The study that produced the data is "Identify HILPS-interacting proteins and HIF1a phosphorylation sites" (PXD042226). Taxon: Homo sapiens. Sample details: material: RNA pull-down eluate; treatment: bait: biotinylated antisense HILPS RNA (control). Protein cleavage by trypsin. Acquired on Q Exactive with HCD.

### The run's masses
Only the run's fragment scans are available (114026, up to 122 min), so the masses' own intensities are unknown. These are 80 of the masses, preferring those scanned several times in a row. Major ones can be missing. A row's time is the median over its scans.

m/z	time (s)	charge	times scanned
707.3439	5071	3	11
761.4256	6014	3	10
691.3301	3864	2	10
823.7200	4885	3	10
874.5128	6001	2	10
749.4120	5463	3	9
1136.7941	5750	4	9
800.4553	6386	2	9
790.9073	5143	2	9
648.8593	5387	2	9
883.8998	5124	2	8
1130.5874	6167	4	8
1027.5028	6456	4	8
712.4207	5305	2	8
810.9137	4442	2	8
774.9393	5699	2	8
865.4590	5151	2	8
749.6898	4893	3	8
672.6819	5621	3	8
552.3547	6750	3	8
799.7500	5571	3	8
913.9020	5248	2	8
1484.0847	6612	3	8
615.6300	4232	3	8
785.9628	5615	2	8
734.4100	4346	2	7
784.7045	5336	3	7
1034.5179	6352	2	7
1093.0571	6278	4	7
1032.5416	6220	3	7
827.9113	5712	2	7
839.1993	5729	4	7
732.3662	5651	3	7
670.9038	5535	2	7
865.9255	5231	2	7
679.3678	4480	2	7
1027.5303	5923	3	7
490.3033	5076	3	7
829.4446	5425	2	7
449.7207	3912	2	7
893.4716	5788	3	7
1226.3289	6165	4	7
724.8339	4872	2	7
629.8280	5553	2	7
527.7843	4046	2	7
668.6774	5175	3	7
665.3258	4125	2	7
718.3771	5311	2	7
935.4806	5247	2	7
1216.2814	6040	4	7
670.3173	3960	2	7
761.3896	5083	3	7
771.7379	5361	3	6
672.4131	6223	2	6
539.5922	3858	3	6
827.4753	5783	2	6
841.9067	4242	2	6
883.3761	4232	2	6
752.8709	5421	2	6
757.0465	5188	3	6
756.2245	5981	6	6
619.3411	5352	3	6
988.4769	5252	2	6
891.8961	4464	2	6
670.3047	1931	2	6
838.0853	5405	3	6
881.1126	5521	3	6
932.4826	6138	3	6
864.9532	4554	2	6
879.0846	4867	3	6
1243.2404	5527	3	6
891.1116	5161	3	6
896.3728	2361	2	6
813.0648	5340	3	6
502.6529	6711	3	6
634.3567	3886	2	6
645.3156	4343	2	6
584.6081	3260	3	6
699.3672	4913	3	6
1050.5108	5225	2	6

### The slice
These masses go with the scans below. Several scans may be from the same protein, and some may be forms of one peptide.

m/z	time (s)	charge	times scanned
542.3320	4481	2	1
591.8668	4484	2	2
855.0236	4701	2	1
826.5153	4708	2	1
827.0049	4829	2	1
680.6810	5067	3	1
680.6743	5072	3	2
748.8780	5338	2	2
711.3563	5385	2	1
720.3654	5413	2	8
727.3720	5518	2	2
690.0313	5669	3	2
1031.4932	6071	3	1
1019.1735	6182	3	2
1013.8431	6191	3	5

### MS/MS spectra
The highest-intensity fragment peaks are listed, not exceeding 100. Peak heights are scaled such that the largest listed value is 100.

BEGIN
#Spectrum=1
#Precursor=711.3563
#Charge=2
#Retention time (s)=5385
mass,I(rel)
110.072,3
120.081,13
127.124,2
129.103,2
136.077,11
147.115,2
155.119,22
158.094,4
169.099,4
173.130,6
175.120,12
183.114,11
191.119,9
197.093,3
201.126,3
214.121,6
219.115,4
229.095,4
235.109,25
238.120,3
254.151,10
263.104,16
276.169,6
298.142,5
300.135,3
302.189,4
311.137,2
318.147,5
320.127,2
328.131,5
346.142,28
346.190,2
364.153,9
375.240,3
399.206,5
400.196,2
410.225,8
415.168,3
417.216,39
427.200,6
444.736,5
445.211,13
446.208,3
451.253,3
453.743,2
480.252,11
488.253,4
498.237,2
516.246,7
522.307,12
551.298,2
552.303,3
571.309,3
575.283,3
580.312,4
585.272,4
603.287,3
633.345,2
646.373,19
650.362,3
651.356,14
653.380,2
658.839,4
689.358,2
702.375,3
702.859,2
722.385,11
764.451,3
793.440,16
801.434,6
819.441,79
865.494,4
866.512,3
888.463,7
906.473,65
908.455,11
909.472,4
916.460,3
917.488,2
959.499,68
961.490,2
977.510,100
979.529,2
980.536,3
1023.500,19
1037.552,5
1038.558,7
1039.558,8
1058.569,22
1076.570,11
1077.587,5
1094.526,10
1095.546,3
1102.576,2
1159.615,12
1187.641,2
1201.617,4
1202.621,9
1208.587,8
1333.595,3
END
ID: DFT(-18.01)VASPAEFVTR (moderate)
Protein: Acetyl-CoA carboxylase 1 (ACACA, Q13085) (or a close relative), if the peptide is right
Interpreted peaks:
ion	m/z
F immonium	120.081
int. T(-18.01)V-CO	155.119
y1-NH3+	158.094
int. PA	169.099
int. VT-CO	173.130
y1+	175.120
int. T(-18.01)V	183.114
int. VT	201.126
a2+	235.109
int. T(-18.01)VA	254.151
b2+	263.104
y2+	276.169
int. PAE	298.142
a3+	318.147
b3-H2O+	328.131
b3+	346.142
y3+	375.240
y7++	410.225
a4+	417.216
b4-H2O+	427.200
y8-H2O++	444.736
b4+	445.211
y8++	453.743
y9-H2O++	480.252
a5+	488.253
b5-H2O+	498.237
b5+	516.246
y4+	522.307
y11-H2O++	571.309
a6+	575.283
y11++	580.312
b6-H2O+	585.272
b6+	603.287
y5-H2O+	633.345
y5+	651.356
y6+	722.385
y7-H2O+	801.434
y7+	819.441
y8-H2O+	888.463
y8+	906.473
y9-H2O+	959.499
y9+	977.510
y10-H2O+	1058.569
y10+	1076.570
y11+	1159.615

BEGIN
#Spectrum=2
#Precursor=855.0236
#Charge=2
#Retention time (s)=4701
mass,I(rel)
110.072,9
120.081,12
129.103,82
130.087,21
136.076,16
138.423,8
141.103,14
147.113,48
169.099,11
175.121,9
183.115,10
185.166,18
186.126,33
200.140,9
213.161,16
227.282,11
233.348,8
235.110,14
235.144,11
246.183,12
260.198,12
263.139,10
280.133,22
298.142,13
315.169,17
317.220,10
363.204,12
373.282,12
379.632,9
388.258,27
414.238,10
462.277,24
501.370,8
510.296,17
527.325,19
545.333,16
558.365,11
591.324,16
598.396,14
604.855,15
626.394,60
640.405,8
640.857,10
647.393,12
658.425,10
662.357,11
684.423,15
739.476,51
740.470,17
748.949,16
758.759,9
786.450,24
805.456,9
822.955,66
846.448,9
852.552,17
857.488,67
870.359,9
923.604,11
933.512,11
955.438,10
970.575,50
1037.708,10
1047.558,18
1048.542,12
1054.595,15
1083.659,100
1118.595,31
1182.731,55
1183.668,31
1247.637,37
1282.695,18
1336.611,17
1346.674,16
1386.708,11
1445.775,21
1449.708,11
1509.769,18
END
ID: VIEK(+57.02)VLIANNGIAAVK (moderate); or VIE(+57.02)KVLIANNGIAAVK (very weak)
Protein: Acetyl-CoA carboxylase 1 (ACACA, Q13085) (or a close relative), if the peptide is right
Interpreted peaks (best match):
ion	m/z
y1-H2O+	129.103
y1-NH3+	130.087
y1+	147.113
a2+	185.166
b2+	213.161
y2+	246.183
int. EK(+57.02)	315.169
y3+	317.220
y4+	388.258
int. EK(+57.02)V	414.238
b4-NH3+	510.296
b4+	527.325
y6+	558.365
a5+	598.396
b11++	604.855
b5+	626.394
y13++	684.423
b6+	739.476
y14++	748.949
y8+	786.450
b7+	852.552
y9+	857.488
b8+	923.604
y10+	970.575
y11+	1083.659
y12+	1182.731

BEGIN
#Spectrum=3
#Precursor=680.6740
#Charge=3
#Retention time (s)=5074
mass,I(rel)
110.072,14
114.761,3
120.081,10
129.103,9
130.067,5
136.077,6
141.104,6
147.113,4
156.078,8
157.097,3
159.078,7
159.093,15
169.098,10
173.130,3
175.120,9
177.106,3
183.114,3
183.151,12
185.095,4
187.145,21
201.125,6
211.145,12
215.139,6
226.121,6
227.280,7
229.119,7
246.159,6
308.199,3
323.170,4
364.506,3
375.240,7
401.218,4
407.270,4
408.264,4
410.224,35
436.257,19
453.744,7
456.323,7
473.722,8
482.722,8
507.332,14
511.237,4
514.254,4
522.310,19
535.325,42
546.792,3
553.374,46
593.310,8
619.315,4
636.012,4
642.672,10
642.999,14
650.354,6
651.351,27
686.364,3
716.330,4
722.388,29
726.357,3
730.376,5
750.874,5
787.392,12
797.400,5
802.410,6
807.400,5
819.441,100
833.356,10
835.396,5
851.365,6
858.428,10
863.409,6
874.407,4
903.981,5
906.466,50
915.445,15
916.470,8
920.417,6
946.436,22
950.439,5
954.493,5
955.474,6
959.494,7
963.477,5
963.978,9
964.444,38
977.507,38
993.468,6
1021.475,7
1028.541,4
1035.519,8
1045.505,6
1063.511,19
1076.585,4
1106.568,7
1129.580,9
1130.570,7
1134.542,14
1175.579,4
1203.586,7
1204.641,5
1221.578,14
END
ID: IDSQ(+0.98)RDFTVASPAEFVTR (strong)
Protein: Acetyl-CoA carboxylase 1 (ACACA, Q13085)
Interpreted peaks:
ion	m/z
F immonium	120.081
int. PA-CO	141.104
int. SP-CO	157.097
int. AS	159.078
int. PA	169.098
y1+	175.120
int. SP	185.095
a2+	201.125
b2+	229.119
y3+	375.240
y7-H2O++	401.218
y7++	410.224
y8++	453.744
b8-H2O++	473.722
b8++	482.722
y4+	522.310
y5+	651.351
b6+	716.330
y6+	722.388
y7-NH3+	802.410
y7+	819.441
a7+	835.396
b7+	863.409
b16-NH3++	874.407
y8+	906.466
b8-H2O+	946.436
y17-NH3++	955.474
y9-H2O+	959.494
y17++	963.978
b8+	964.444
y9+	977.507
a9+	1035.519
b9-H2O+	1045.505
b9+	1063.511
y10+	1076.585
b10+	1134.542
b11-H2O+	1203.586
b11+	1221.578

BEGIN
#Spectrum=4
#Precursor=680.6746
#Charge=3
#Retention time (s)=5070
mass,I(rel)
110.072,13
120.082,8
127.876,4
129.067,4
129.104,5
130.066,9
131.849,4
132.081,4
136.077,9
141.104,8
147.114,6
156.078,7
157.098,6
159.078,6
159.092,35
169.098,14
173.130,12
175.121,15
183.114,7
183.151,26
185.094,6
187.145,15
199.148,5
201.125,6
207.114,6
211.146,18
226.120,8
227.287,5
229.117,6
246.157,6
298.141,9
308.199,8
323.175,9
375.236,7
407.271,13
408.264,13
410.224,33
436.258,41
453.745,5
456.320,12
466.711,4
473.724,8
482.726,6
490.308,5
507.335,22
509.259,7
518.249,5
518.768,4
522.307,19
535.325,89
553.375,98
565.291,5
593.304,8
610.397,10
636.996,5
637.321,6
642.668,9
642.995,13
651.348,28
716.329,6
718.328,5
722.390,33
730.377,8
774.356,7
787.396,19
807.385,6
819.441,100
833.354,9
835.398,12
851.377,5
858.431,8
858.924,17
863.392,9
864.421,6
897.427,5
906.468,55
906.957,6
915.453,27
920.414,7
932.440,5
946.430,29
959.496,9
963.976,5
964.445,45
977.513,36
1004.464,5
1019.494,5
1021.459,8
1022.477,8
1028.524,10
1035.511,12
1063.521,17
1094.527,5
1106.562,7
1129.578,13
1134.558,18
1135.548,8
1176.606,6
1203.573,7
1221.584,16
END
Same precursor as scan 3 and at about the same time. The peaks in common include that scan's y5+, y6+, y7+, y7++, y8+, y8++, y9+ and y17++.
ID: IDSQ(+0.98)RDFTVASPAEFVTR (strong)
Protein: Acetyl-CoA carboxylase 1 (ACACA, Q13085)
Interpreted peaks:
ion	m/z
F immonium	120.082
y1+	175.121
a2+	201.125
b2+	229.117
b3-H2O+	298.141
y3+	375.236
y7++	410.224
y8++	453.745
b8-H2O++	473.724
b8++	482.726
y4+	522.307
y5+	651.348
b6+	716.329
y6+	722.390
y7+	819.441
a7+	835.398
b7+	863.392
y8+	906.468
b8-H2O+	946.430
y9-H2O+	959.496
y17++	963.976
b8+	964.445
y9+	977.513
b9+	1063.521
a10+	1106.562
b10+	1134.558
b11-H2O+	1203.573
b11+	1221.584

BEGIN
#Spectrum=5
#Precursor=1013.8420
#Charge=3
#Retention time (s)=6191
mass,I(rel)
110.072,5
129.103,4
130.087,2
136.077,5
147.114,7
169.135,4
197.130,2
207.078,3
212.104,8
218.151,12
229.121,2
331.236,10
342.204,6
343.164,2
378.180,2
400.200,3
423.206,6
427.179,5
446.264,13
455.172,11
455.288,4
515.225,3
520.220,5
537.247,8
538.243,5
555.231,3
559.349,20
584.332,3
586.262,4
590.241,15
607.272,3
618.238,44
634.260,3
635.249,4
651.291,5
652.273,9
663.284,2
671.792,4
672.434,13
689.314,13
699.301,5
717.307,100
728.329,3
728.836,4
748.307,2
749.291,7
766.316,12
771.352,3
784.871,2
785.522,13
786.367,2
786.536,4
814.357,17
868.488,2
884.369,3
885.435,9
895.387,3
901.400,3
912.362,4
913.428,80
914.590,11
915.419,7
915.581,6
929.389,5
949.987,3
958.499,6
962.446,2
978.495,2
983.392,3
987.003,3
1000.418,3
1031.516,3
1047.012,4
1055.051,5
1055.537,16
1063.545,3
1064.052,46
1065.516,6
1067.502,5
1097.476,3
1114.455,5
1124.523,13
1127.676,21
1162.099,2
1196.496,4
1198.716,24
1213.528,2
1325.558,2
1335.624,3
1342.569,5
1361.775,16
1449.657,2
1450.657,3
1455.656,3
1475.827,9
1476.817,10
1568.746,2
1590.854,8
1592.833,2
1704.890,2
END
ID: MADHYVPVPGGPNNN(+0.98)NYANVELILDIAK (weak); or MADHYVPVPGGPNNNN(+0.98)YANVELILDIAK (weak); or MADHYVPVPGGPNN(+0.98)NNYANVELILDIAK (very weak)
Protein: Acetyl-CoA carboxylase 1 (ACACA, Q13085)
Interpreted peaks (best match):
ion	m/z
H immonium	110.072
y1-H2O+	129.103
y1-NH3+	130.087
Y immonium	136.077
y1+	147.114
int. VP-CO	169.135
int. VP	197.130
int. PN	212.104
y2+	218.151
int. VE	229.121
y3+	331.236
int. VEL	342.204
int. NVE	343.164
int. HYV	400.200
a4+	427.179
y4+	446.264
b4+	455.172
int. VELI	455.288
int. DHYV	515.225
int. PGGPNN	537.247
y5+	559.349
a5+	590.241
b5+	618.238
y6+	672.434
a6+	689.314
b6-H2O+	699.301
b6+	717.307
y7+	785.522
a7+	786.367
b7+	814.357
a8+	885.435
b8+	913.428
y17-NH3++	949.987
y17++	958.499
y18-NH3++	978.495
y18++	987.003
y20-H2O++	1055.051
y20-NH3++	1055.537
y20++	1064.052
b10+	1067.502
b11+	1124.523
y10+	1127.676
y22++	1162.099
y11+	1198.716
b13+	1335.624
y12+	1361.775
b14+	1449.657
b14+ isotope	1450.657
y13+	1475.827
y14+	1590.854
y15+	1704.890

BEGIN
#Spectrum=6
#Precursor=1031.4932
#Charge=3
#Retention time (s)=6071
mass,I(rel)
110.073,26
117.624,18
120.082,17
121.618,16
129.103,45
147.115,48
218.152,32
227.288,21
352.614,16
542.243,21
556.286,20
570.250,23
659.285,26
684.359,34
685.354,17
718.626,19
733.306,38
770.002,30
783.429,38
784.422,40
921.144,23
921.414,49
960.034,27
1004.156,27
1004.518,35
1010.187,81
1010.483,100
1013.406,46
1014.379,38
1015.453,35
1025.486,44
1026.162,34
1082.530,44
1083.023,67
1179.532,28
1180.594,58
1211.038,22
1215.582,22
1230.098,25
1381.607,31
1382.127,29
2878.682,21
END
ID: M(+15.99)ADHYVPVPGGPNNNNYANVELILDIAK + a calcium ion in place of two protons (+37.947 Da) (site open) (very weak); or MADH(+15.99)YVPVPGGPNNNNYANVELILDIAK and a calcium ion in place of two protons (+37.947 Da), position not fixed by the fragments (very weak)
Protein: Acetyl-CoA carboxylase 1 (ACACA, Q13085), if the peptide is right
Interpreted peaks (best match):
ion	m/z
H immonium	110.073
y1-H2O+	129.103
y1+	147.115
y2+	218.152
b10++	542.243
b6+	733.306
prec-H2O+++	1025.486
y20++	1082.530
y20++ isotope	1083.023
y22++	1180.594
b22++	1211.038
y23++	1230.098
b25++	1381.607

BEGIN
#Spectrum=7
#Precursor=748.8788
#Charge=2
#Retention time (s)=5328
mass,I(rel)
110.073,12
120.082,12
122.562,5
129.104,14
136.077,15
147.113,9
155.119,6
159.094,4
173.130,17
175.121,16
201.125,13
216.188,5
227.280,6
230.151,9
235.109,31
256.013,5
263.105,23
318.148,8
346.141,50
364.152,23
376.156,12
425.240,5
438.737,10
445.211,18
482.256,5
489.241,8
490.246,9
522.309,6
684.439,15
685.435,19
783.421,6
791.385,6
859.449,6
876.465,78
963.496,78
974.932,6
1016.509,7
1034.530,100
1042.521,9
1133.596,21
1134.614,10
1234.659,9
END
ID: DFTVASPAE(+57.02)FVTR (moderate)
Protein: Acetyl-CoA carboxylase 1 (ACACA, Q13085) (or a close relative), if the peptide is right
Interpreted peaks:
ion	m/z
F immonium	120.082
int. TV-CO	173.130
y1+	175.121
int. TV	201.125
a2+	235.109
b2+	263.105
b3-H2O+	346.141
b3+	364.152
y7++	438.737
b4-H2O+	445.211
y8++	482.256
y4+	522.309
y7-NH3+	859.449
y7+	876.465
y8+	963.496
y9-H2O+	1016.509
y9+	1034.530
y10+	1133.596
y11+	1234.659

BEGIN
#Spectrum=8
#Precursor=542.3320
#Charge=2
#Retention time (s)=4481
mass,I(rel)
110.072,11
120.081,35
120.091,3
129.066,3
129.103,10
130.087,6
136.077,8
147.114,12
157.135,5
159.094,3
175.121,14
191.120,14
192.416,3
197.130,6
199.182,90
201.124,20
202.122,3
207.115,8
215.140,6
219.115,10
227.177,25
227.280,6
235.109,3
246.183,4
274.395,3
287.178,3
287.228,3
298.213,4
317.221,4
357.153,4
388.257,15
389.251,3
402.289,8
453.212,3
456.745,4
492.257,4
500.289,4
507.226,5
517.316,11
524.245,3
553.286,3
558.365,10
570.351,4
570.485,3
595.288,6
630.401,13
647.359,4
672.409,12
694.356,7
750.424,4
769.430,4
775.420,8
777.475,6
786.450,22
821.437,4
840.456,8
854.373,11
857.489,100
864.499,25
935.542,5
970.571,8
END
ID: LIANNGIAAVK (very strong)
Protein: Acetyl-CoA carboxylase 1 (ACACA, Q13085) (or a close relative)
Interpreted peaks:
ion	m/z
y1-H2O+	129.103
y1-NH3+	130.087
y1+	147.114
a2+	199.182
b2+	227.177
y2+	246.183
b3+	298.213
y3+	317.221
int. ANNG	357.153
y4+	388.257
y6+	558.365
y7+	672.409
b8-NH3+	750.424
y8-NH3+	769.430
y8+	786.450
y9-NH3+	840.456
y9+	857.489
y10+	970.571

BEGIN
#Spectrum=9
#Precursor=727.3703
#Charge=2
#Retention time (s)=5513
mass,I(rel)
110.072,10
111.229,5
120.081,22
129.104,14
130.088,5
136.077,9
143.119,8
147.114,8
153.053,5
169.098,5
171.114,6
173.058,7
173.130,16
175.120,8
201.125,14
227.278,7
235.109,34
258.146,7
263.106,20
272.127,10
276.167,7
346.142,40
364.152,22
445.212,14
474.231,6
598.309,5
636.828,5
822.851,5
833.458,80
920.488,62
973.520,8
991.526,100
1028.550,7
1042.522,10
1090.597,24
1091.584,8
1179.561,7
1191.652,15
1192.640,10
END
ID: DFTVASPAE(+14.02)FVTR (strong)
Protein: Acetyl-CoA carboxylase 1 (ACACA, Q13085) (or a close relative)
Interpreted peaks:
ion	m/z
F immonium	120.081
int. VA-CO	143.119
int. PA	169.098
int. VA	171.114
int. TV-CO	173.130
y1+	175.120
int. TV	201.125
a2+	235.109
int. VAS	258.146
b2+	263.106
y2+	276.167
b3-H2O+	346.142
b3+	364.152
b4-H2O+	445.212
y7+	833.458
y8+	920.488
y9-H2O+	973.520
y9+	991.526
y10+	1090.597
y11+	1191.652

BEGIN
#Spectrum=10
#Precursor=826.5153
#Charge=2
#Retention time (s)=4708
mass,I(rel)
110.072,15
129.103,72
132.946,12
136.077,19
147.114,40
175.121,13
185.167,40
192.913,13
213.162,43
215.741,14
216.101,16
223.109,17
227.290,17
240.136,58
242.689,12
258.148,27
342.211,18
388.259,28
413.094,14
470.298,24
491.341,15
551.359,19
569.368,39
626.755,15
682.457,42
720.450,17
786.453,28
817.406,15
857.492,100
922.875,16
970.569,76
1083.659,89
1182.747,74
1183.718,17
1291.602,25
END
Compared with scan 8, the neutral mass is about 568.37 Da heavier. Shared peaks include scan 8's y1+, y4+, y8+, y9+ and y10+.
ID: VIEKVLIANNGIAAVK (very strong)
Protein: Acetyl-CoA carboxylase 1 (ACACA, Q13085) (or a close relative)
Interpreted peaks:
ion	m/z
y1-H2O+	129.103
y1+	147.114
a2+	185.167
b2+	213.162
int. EK-H2O	240.136
int. EK	258.148
y4+	388.259
b4+	470.298
b5-H2O+	551.359
b5+	569.368
b6+	682.457
y8+	786.453
y9+	857.492
y10+	970.569
y11+	1083.659

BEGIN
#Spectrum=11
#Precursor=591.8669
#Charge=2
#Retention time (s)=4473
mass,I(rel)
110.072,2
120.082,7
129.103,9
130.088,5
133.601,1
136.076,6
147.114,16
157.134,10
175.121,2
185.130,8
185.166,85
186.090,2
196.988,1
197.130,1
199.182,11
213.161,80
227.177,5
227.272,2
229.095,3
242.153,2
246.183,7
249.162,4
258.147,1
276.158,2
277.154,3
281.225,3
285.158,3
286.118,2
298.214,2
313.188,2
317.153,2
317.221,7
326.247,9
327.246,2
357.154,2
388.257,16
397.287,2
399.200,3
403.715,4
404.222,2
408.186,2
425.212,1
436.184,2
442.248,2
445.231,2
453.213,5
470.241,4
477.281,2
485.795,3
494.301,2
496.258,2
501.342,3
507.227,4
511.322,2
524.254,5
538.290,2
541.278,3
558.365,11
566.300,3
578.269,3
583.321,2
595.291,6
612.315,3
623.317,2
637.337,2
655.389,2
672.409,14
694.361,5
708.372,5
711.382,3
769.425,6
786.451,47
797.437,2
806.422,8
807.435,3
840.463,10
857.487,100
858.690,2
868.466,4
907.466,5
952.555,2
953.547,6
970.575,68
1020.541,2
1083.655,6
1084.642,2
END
Compared with scan 8, the neutral mass is about 99.07 Da heavier. The peaks in common include scan 8's y2+, y3+, y4+, y6+, y7+, y8+, y9+ and y10+. Moved by the same mass: scan 8's b2+ to 326.247 (b3+ here), b3+ to 397.287 (b4+ here).
ID: VLIANNGIAAVK (very strong)
Protein: Acetyl-CoA carboxylase 1 (ACACA, Q13085) (or a close relative)
Interpreted peaks:
ion	m/z
y1-H2O+	129.103
y1-NH3+	130.088
y1+	147.114
int. IA-CO	157.134
int. IA	185.130
a2+	185.166
int. AN	186.090
int. LI-CO	199.182
b2+	213.161
int. LI	227.177
int. NN	229.095
int. GIA	242.153
y2+	246.183
int. NGI	285.158
int. NNG	286.118
int. LIA	298.214
int. GIAA	313.188
y3+	317.221
b3+	326.247
int. ANNG	357.154
y4+	388.257
b4+	397.287
int. NNGI	399.200
y10-NH3++	477.281
y10++	485.795
b5-NH3+	494.301
y5+	501.342
b5+	511.322
y6+	558.365
y7-NH3+	655.389
y7+	672.409
y8-NH3+	769.425
y8+	786.451
y9-NH3+	840.463
y9+	857.487
y10-NH3+	953.547
y10+	970.575
y11+	1083.655

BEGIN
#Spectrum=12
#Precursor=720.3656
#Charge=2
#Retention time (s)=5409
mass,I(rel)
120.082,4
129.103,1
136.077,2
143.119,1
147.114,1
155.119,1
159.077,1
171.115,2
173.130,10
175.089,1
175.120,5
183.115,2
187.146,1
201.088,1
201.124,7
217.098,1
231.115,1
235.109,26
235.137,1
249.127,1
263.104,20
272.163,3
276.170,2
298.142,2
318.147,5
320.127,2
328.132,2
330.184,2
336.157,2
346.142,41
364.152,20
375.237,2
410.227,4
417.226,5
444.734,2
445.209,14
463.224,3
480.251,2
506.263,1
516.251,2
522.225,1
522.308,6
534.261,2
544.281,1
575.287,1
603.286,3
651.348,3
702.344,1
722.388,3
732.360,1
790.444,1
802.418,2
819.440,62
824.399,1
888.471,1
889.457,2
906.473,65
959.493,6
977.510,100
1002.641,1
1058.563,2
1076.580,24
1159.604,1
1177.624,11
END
Compared with scan 9, this peptide measures about 14.01 Da lighter. Recurring here: that scan's b2+, b3+, y1+ and y2+. Shifted by that mass: that scan's y7+ to 819.440, y8+ to 906.473, y9+ to 977.510, y10+ to 1076.580, y11+ to 1177.624.
ID: DFTVASPAEFVTR (very strong)
Protein: Acetyl-CoA carboxylase 1 (ACACA, Q13085) (or a close relative)
Interpreted peaks:
ion	m/z
F immonium	120.082
int. VA-CO	143.119
int. AS	159.077
int. VA	171.115
int. TV-CO	173.130
y1+	175.120
int. TV-H2O	183.115
int. AE	201.088
int. TV	201.124
int. FT-H2O	231.115
a2+	235.109
int. FT	249.127
b2+	263.104
int. TVA	272.163
y2+	276.170
int. PAE	298.142
a3+	336.157
b3-H2O+	346.142
b3+	364.152
y3+	375.237
y7++	410.227
y8-H2O++	444.734
b4-H2O+	445.209
b4+	463.224
y9-H2O++	480.251
a5+	506.263
b5-H2O+	516.251
y4+	522.308
b5+	534.261
int. PAEFV	544.281
b6-H2O+	603.286
y5+	651.348
y6+	722.388
y7-NH3+	802.418
y7+	819.440
y8-H2O+	888.471
y8+	906.473
y9-H2O+	959.493
y9+	977.510
y10-H2O+	1058.563
y10+	1076.580
y11+	1177.624

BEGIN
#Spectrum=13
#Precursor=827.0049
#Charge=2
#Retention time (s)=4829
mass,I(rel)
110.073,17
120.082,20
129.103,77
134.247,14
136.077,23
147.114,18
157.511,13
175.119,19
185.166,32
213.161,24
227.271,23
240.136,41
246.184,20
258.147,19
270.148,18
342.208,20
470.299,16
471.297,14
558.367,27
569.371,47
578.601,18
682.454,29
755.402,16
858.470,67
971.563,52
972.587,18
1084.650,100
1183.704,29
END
Relative to scan 10, the neutral mass is about 0.98 Da heavier. Recurring here: scan 10's b2+, b4+, b5+, b6+ and y1+. Shifted by that mass: scan 10's y9+ to 858.470, y10+ to 971.563, y11+ to 1084.650.
ID: VIEKVLIANN(+0.98)GIAAVK (strong)
Protein: Acetyl-CoA carboxylase 1 (ACACA, Q13085) (or a close relative)
Interpreted peaks:
ion	m/z
y1-H2O+	129.103
y1+	147.114
a2+	185.166
b2+	213.161
int. EK-H2O	240.136
y2+	246.184
int. EK	258.147
b3+	342.208
b4+	470.299
y6+	558.367
b5+	569.371
b6+	682.454
y9+	858.470
y10+	971.563
y11+	1084.650
y12+	1183.704

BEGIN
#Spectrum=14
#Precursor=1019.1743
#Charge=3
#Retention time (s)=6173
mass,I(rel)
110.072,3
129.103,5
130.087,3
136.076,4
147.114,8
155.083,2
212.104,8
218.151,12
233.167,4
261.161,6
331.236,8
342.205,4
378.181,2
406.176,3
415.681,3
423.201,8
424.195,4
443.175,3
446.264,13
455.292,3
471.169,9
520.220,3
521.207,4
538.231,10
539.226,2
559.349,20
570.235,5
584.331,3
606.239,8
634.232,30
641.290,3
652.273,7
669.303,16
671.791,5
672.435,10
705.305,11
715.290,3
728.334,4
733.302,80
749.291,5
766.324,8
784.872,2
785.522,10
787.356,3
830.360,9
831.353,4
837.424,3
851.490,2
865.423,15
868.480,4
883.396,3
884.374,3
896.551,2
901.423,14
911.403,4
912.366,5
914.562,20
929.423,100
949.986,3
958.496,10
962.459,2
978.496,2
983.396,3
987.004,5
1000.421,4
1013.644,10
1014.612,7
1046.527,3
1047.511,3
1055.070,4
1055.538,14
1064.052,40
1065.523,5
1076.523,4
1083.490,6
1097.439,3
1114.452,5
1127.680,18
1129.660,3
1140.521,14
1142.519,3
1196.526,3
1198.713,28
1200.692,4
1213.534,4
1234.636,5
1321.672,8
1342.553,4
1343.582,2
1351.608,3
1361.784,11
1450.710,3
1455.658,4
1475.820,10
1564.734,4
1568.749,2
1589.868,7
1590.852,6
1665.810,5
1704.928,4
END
ID: M(+15.99)ADHYVPVPGGPNNN(+0.98)NYANVELILDIAK (weak); or M(+15.99)ADHYVPVPGGPNN(+0.98)NNYANVELILDIAK (very weak); or M(+15.99)ADHYVPVPGGPN(+0.98)NNNYANVELILDIAK (very weak); or MADH(+15.99)YVPVPGGPNN(+0.98)NNYANVELILDIAK (very weak)
Protein: Acetyl-CoA carboxylase 1 (ACACA, Q13085)
Interpreted peaks (best match):
ion	m/z
H immonium	110.072
y1-H2O+	129.103
y1-NH3+	130.087
Y immonium	136.076
y1+	147.114
b2-CH4SO+	155.083
int. PN	212.104
y2+	218.151
y3+	331.236
int. VEL	342.205
b7++	415.681
int. PGGPN	423.201
a4+	443.175
y4+	446.264
int. VELI	455.292
b4+	471.169
y5+	559.349
b5-CH4SO+	570.235
a5+	606.239
b5+	634.232
b6-CH4SO+	669.303
y6+	672.435
a6+	705.305
b6-H2O+	715.290
b6+	733.302
y7+	785.522
b7+	830.360
b8-CH4SO+	865.423
y8-H2O+	896.551
a8+	901.423
b8-H2O+	911.403
y8+	914.562
b8+	929.423
y17-NH3++	949.986
y17++	958.496
y18-NH3++	978.496
y18++	987.004
y20-NH3++	1055.538
y20++	1064.052
b11-CH4SO+	1076.523
b10+	1083.490
y10+	1127.680
b11+	1140.521
y11+	1198.713
b13+	1351.608
y12+	1361.784
y13+	1475.820
y14+	1590.852

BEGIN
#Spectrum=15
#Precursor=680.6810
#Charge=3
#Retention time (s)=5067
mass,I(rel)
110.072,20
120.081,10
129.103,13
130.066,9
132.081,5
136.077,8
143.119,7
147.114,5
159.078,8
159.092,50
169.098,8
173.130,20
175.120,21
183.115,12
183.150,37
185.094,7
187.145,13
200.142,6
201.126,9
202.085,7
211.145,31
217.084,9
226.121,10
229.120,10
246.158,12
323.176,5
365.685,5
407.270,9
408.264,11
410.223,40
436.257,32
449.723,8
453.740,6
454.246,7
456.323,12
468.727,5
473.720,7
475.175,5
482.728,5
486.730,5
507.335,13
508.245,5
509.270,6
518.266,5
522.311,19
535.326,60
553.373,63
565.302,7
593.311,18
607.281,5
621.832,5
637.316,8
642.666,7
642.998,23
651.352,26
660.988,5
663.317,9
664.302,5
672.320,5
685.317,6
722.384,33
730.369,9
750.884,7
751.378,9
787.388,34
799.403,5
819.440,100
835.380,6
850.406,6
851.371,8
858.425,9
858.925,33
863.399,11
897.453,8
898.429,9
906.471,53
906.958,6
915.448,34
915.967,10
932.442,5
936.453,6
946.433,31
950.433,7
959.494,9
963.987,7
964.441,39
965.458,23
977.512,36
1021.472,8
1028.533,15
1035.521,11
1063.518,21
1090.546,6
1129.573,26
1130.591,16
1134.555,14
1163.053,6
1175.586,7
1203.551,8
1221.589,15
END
Same precursor as scan 4 and at about the same time. The peaks in common include that scan's y5+, y6+, y7+, y7++, y8+, y8++, y9+ and y17++.
ID: IDSQ(+0.98)RDFTVASPAEFVTR (strong)
Protein: Acetyl-CoA carboxylase 1 (ACACA, Q13085)
Interpreted peaks:
ion	m/z
F immonium	120.081
y1+	175.120
a2+	201.126
b2+	229.120
y7++	410.223
y8++	453.740
b8-H2O++	473.720
b8++	482.728
y4+	522.311
y5+	651.352
y6+	722.384
y7+	819.440
b7+	863.399
y16-H2O++	897.453
y8+	906.471
a8+	936.453
b8-H2O+	946.433
y9-H2O+	959.494
y17++	963.987
b8+	964.441
y9+	977.512
a9+	1035.521
b9+	1063.518
b10+	1134.555
b11-H2O+	1203.551
b11+	1221.589

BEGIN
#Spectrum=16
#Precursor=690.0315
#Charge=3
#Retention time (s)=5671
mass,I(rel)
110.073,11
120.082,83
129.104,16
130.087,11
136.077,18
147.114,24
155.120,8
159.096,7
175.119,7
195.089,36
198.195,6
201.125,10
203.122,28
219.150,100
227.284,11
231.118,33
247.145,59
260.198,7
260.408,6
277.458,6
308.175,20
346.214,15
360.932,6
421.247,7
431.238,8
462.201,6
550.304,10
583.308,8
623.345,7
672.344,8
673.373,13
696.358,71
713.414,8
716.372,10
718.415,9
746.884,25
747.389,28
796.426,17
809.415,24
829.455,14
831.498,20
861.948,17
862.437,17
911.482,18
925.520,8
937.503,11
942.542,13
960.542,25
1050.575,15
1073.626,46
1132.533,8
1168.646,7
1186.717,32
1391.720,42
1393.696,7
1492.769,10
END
ID: FVVMVTPEDLKAN(+0.98)AEYIK (very strong)
Protein: Acetyl-CoA carboxylase 1 (ACACA, Q13085) (or a close relative)
Interpreted peaks:
ion	m/z
F immonium	120.082
y1-H2O+	129.104
y1-NH3+	130.087
Y immonium	136.077
y1+	147.114
int. VT	201.125
int. VM-CO	203.122
a2+	219.150
int. VM	231.118
b2+	247.145
y2+	260.198
b3+	346.214
int. VMVT	431.238
y10++	583.308
y5+	623.345
y12++	696.358
y13++	746.884
y13++ isotope	747.389
y14++	796.426
y7+	809.415
y15++	861.948
y16++	911.482
y8+	937.503
y9+	1050.575
y12+	1391.720
y13+	1492.769

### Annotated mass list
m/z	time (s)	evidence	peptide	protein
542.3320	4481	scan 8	LIANNGIAAVK	ACACA (or a close relative)
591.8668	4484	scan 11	VLIANNGIAAVK	ACACA (or a close relative)
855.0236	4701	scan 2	VIEK(+57.02)VLIANNGIAAVK (uncertain)	ACACA (or a close relative), if the peptide is right
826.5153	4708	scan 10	VIEKVLIANNGIAAVK	ACACA (or a close relative)
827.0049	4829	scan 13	VIEKVLIANN(+0.98)GIAAVK	ACACA (or a close relative)
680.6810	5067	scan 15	IDSQ(+0.98)RDFTVASPAEFVTR	ACACA
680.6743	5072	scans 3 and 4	IDSQ(+0.98)RDFTVASPAEFVTR	ACACA
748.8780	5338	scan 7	DFTVASPAE(+57.02)FVTR (uncertain)	ACACA (or a close relative), if the peptide is right
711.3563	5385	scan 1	DFT(-18.01)VASPAEFVTR (uncertain)	ACACA (or a close relative), if the peptide is right
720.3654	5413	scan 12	DFTVASPAEFVTR	ACACA (or a close relative)
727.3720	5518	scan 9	DFTVASPAE(+14.02)FVTR	ACACA (or a close relative)
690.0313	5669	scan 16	FVVMVTPEDLKAN(+0.98)AEYIK	ACACA (or a close relative)
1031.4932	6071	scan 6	M(+15.99)ADHYVPVPGGPNNNNYANVELILDIAK, carrying a calcium ion in place of two protons (+37.947 Da) at an undetermined site (only a guess)	ACACA, if the peptide is right
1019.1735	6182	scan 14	M(+15.99)ADHYVPVPGGPNNN(+0.98)NYANVELILDIAK (site uncertain)	ACACA
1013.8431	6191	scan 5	MADHYVPVPGGPNNN(+0.98)NYANVELILDIAK (site uncertain)	ACACA

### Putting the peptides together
- Scans 3, 4, 5, 8, 9, 10, 11, 12, 13, 14, 15 and 16: 7 peptides of Acetyl-CoA carboxylase 1 (ACACA, Q13085). These scans cover residues 94-111, 117-132 and 153-198 of its 2346 residues. 5 of the peptides could also come from a close relative. Scans 1, 2, 6 and 7 may belong here too.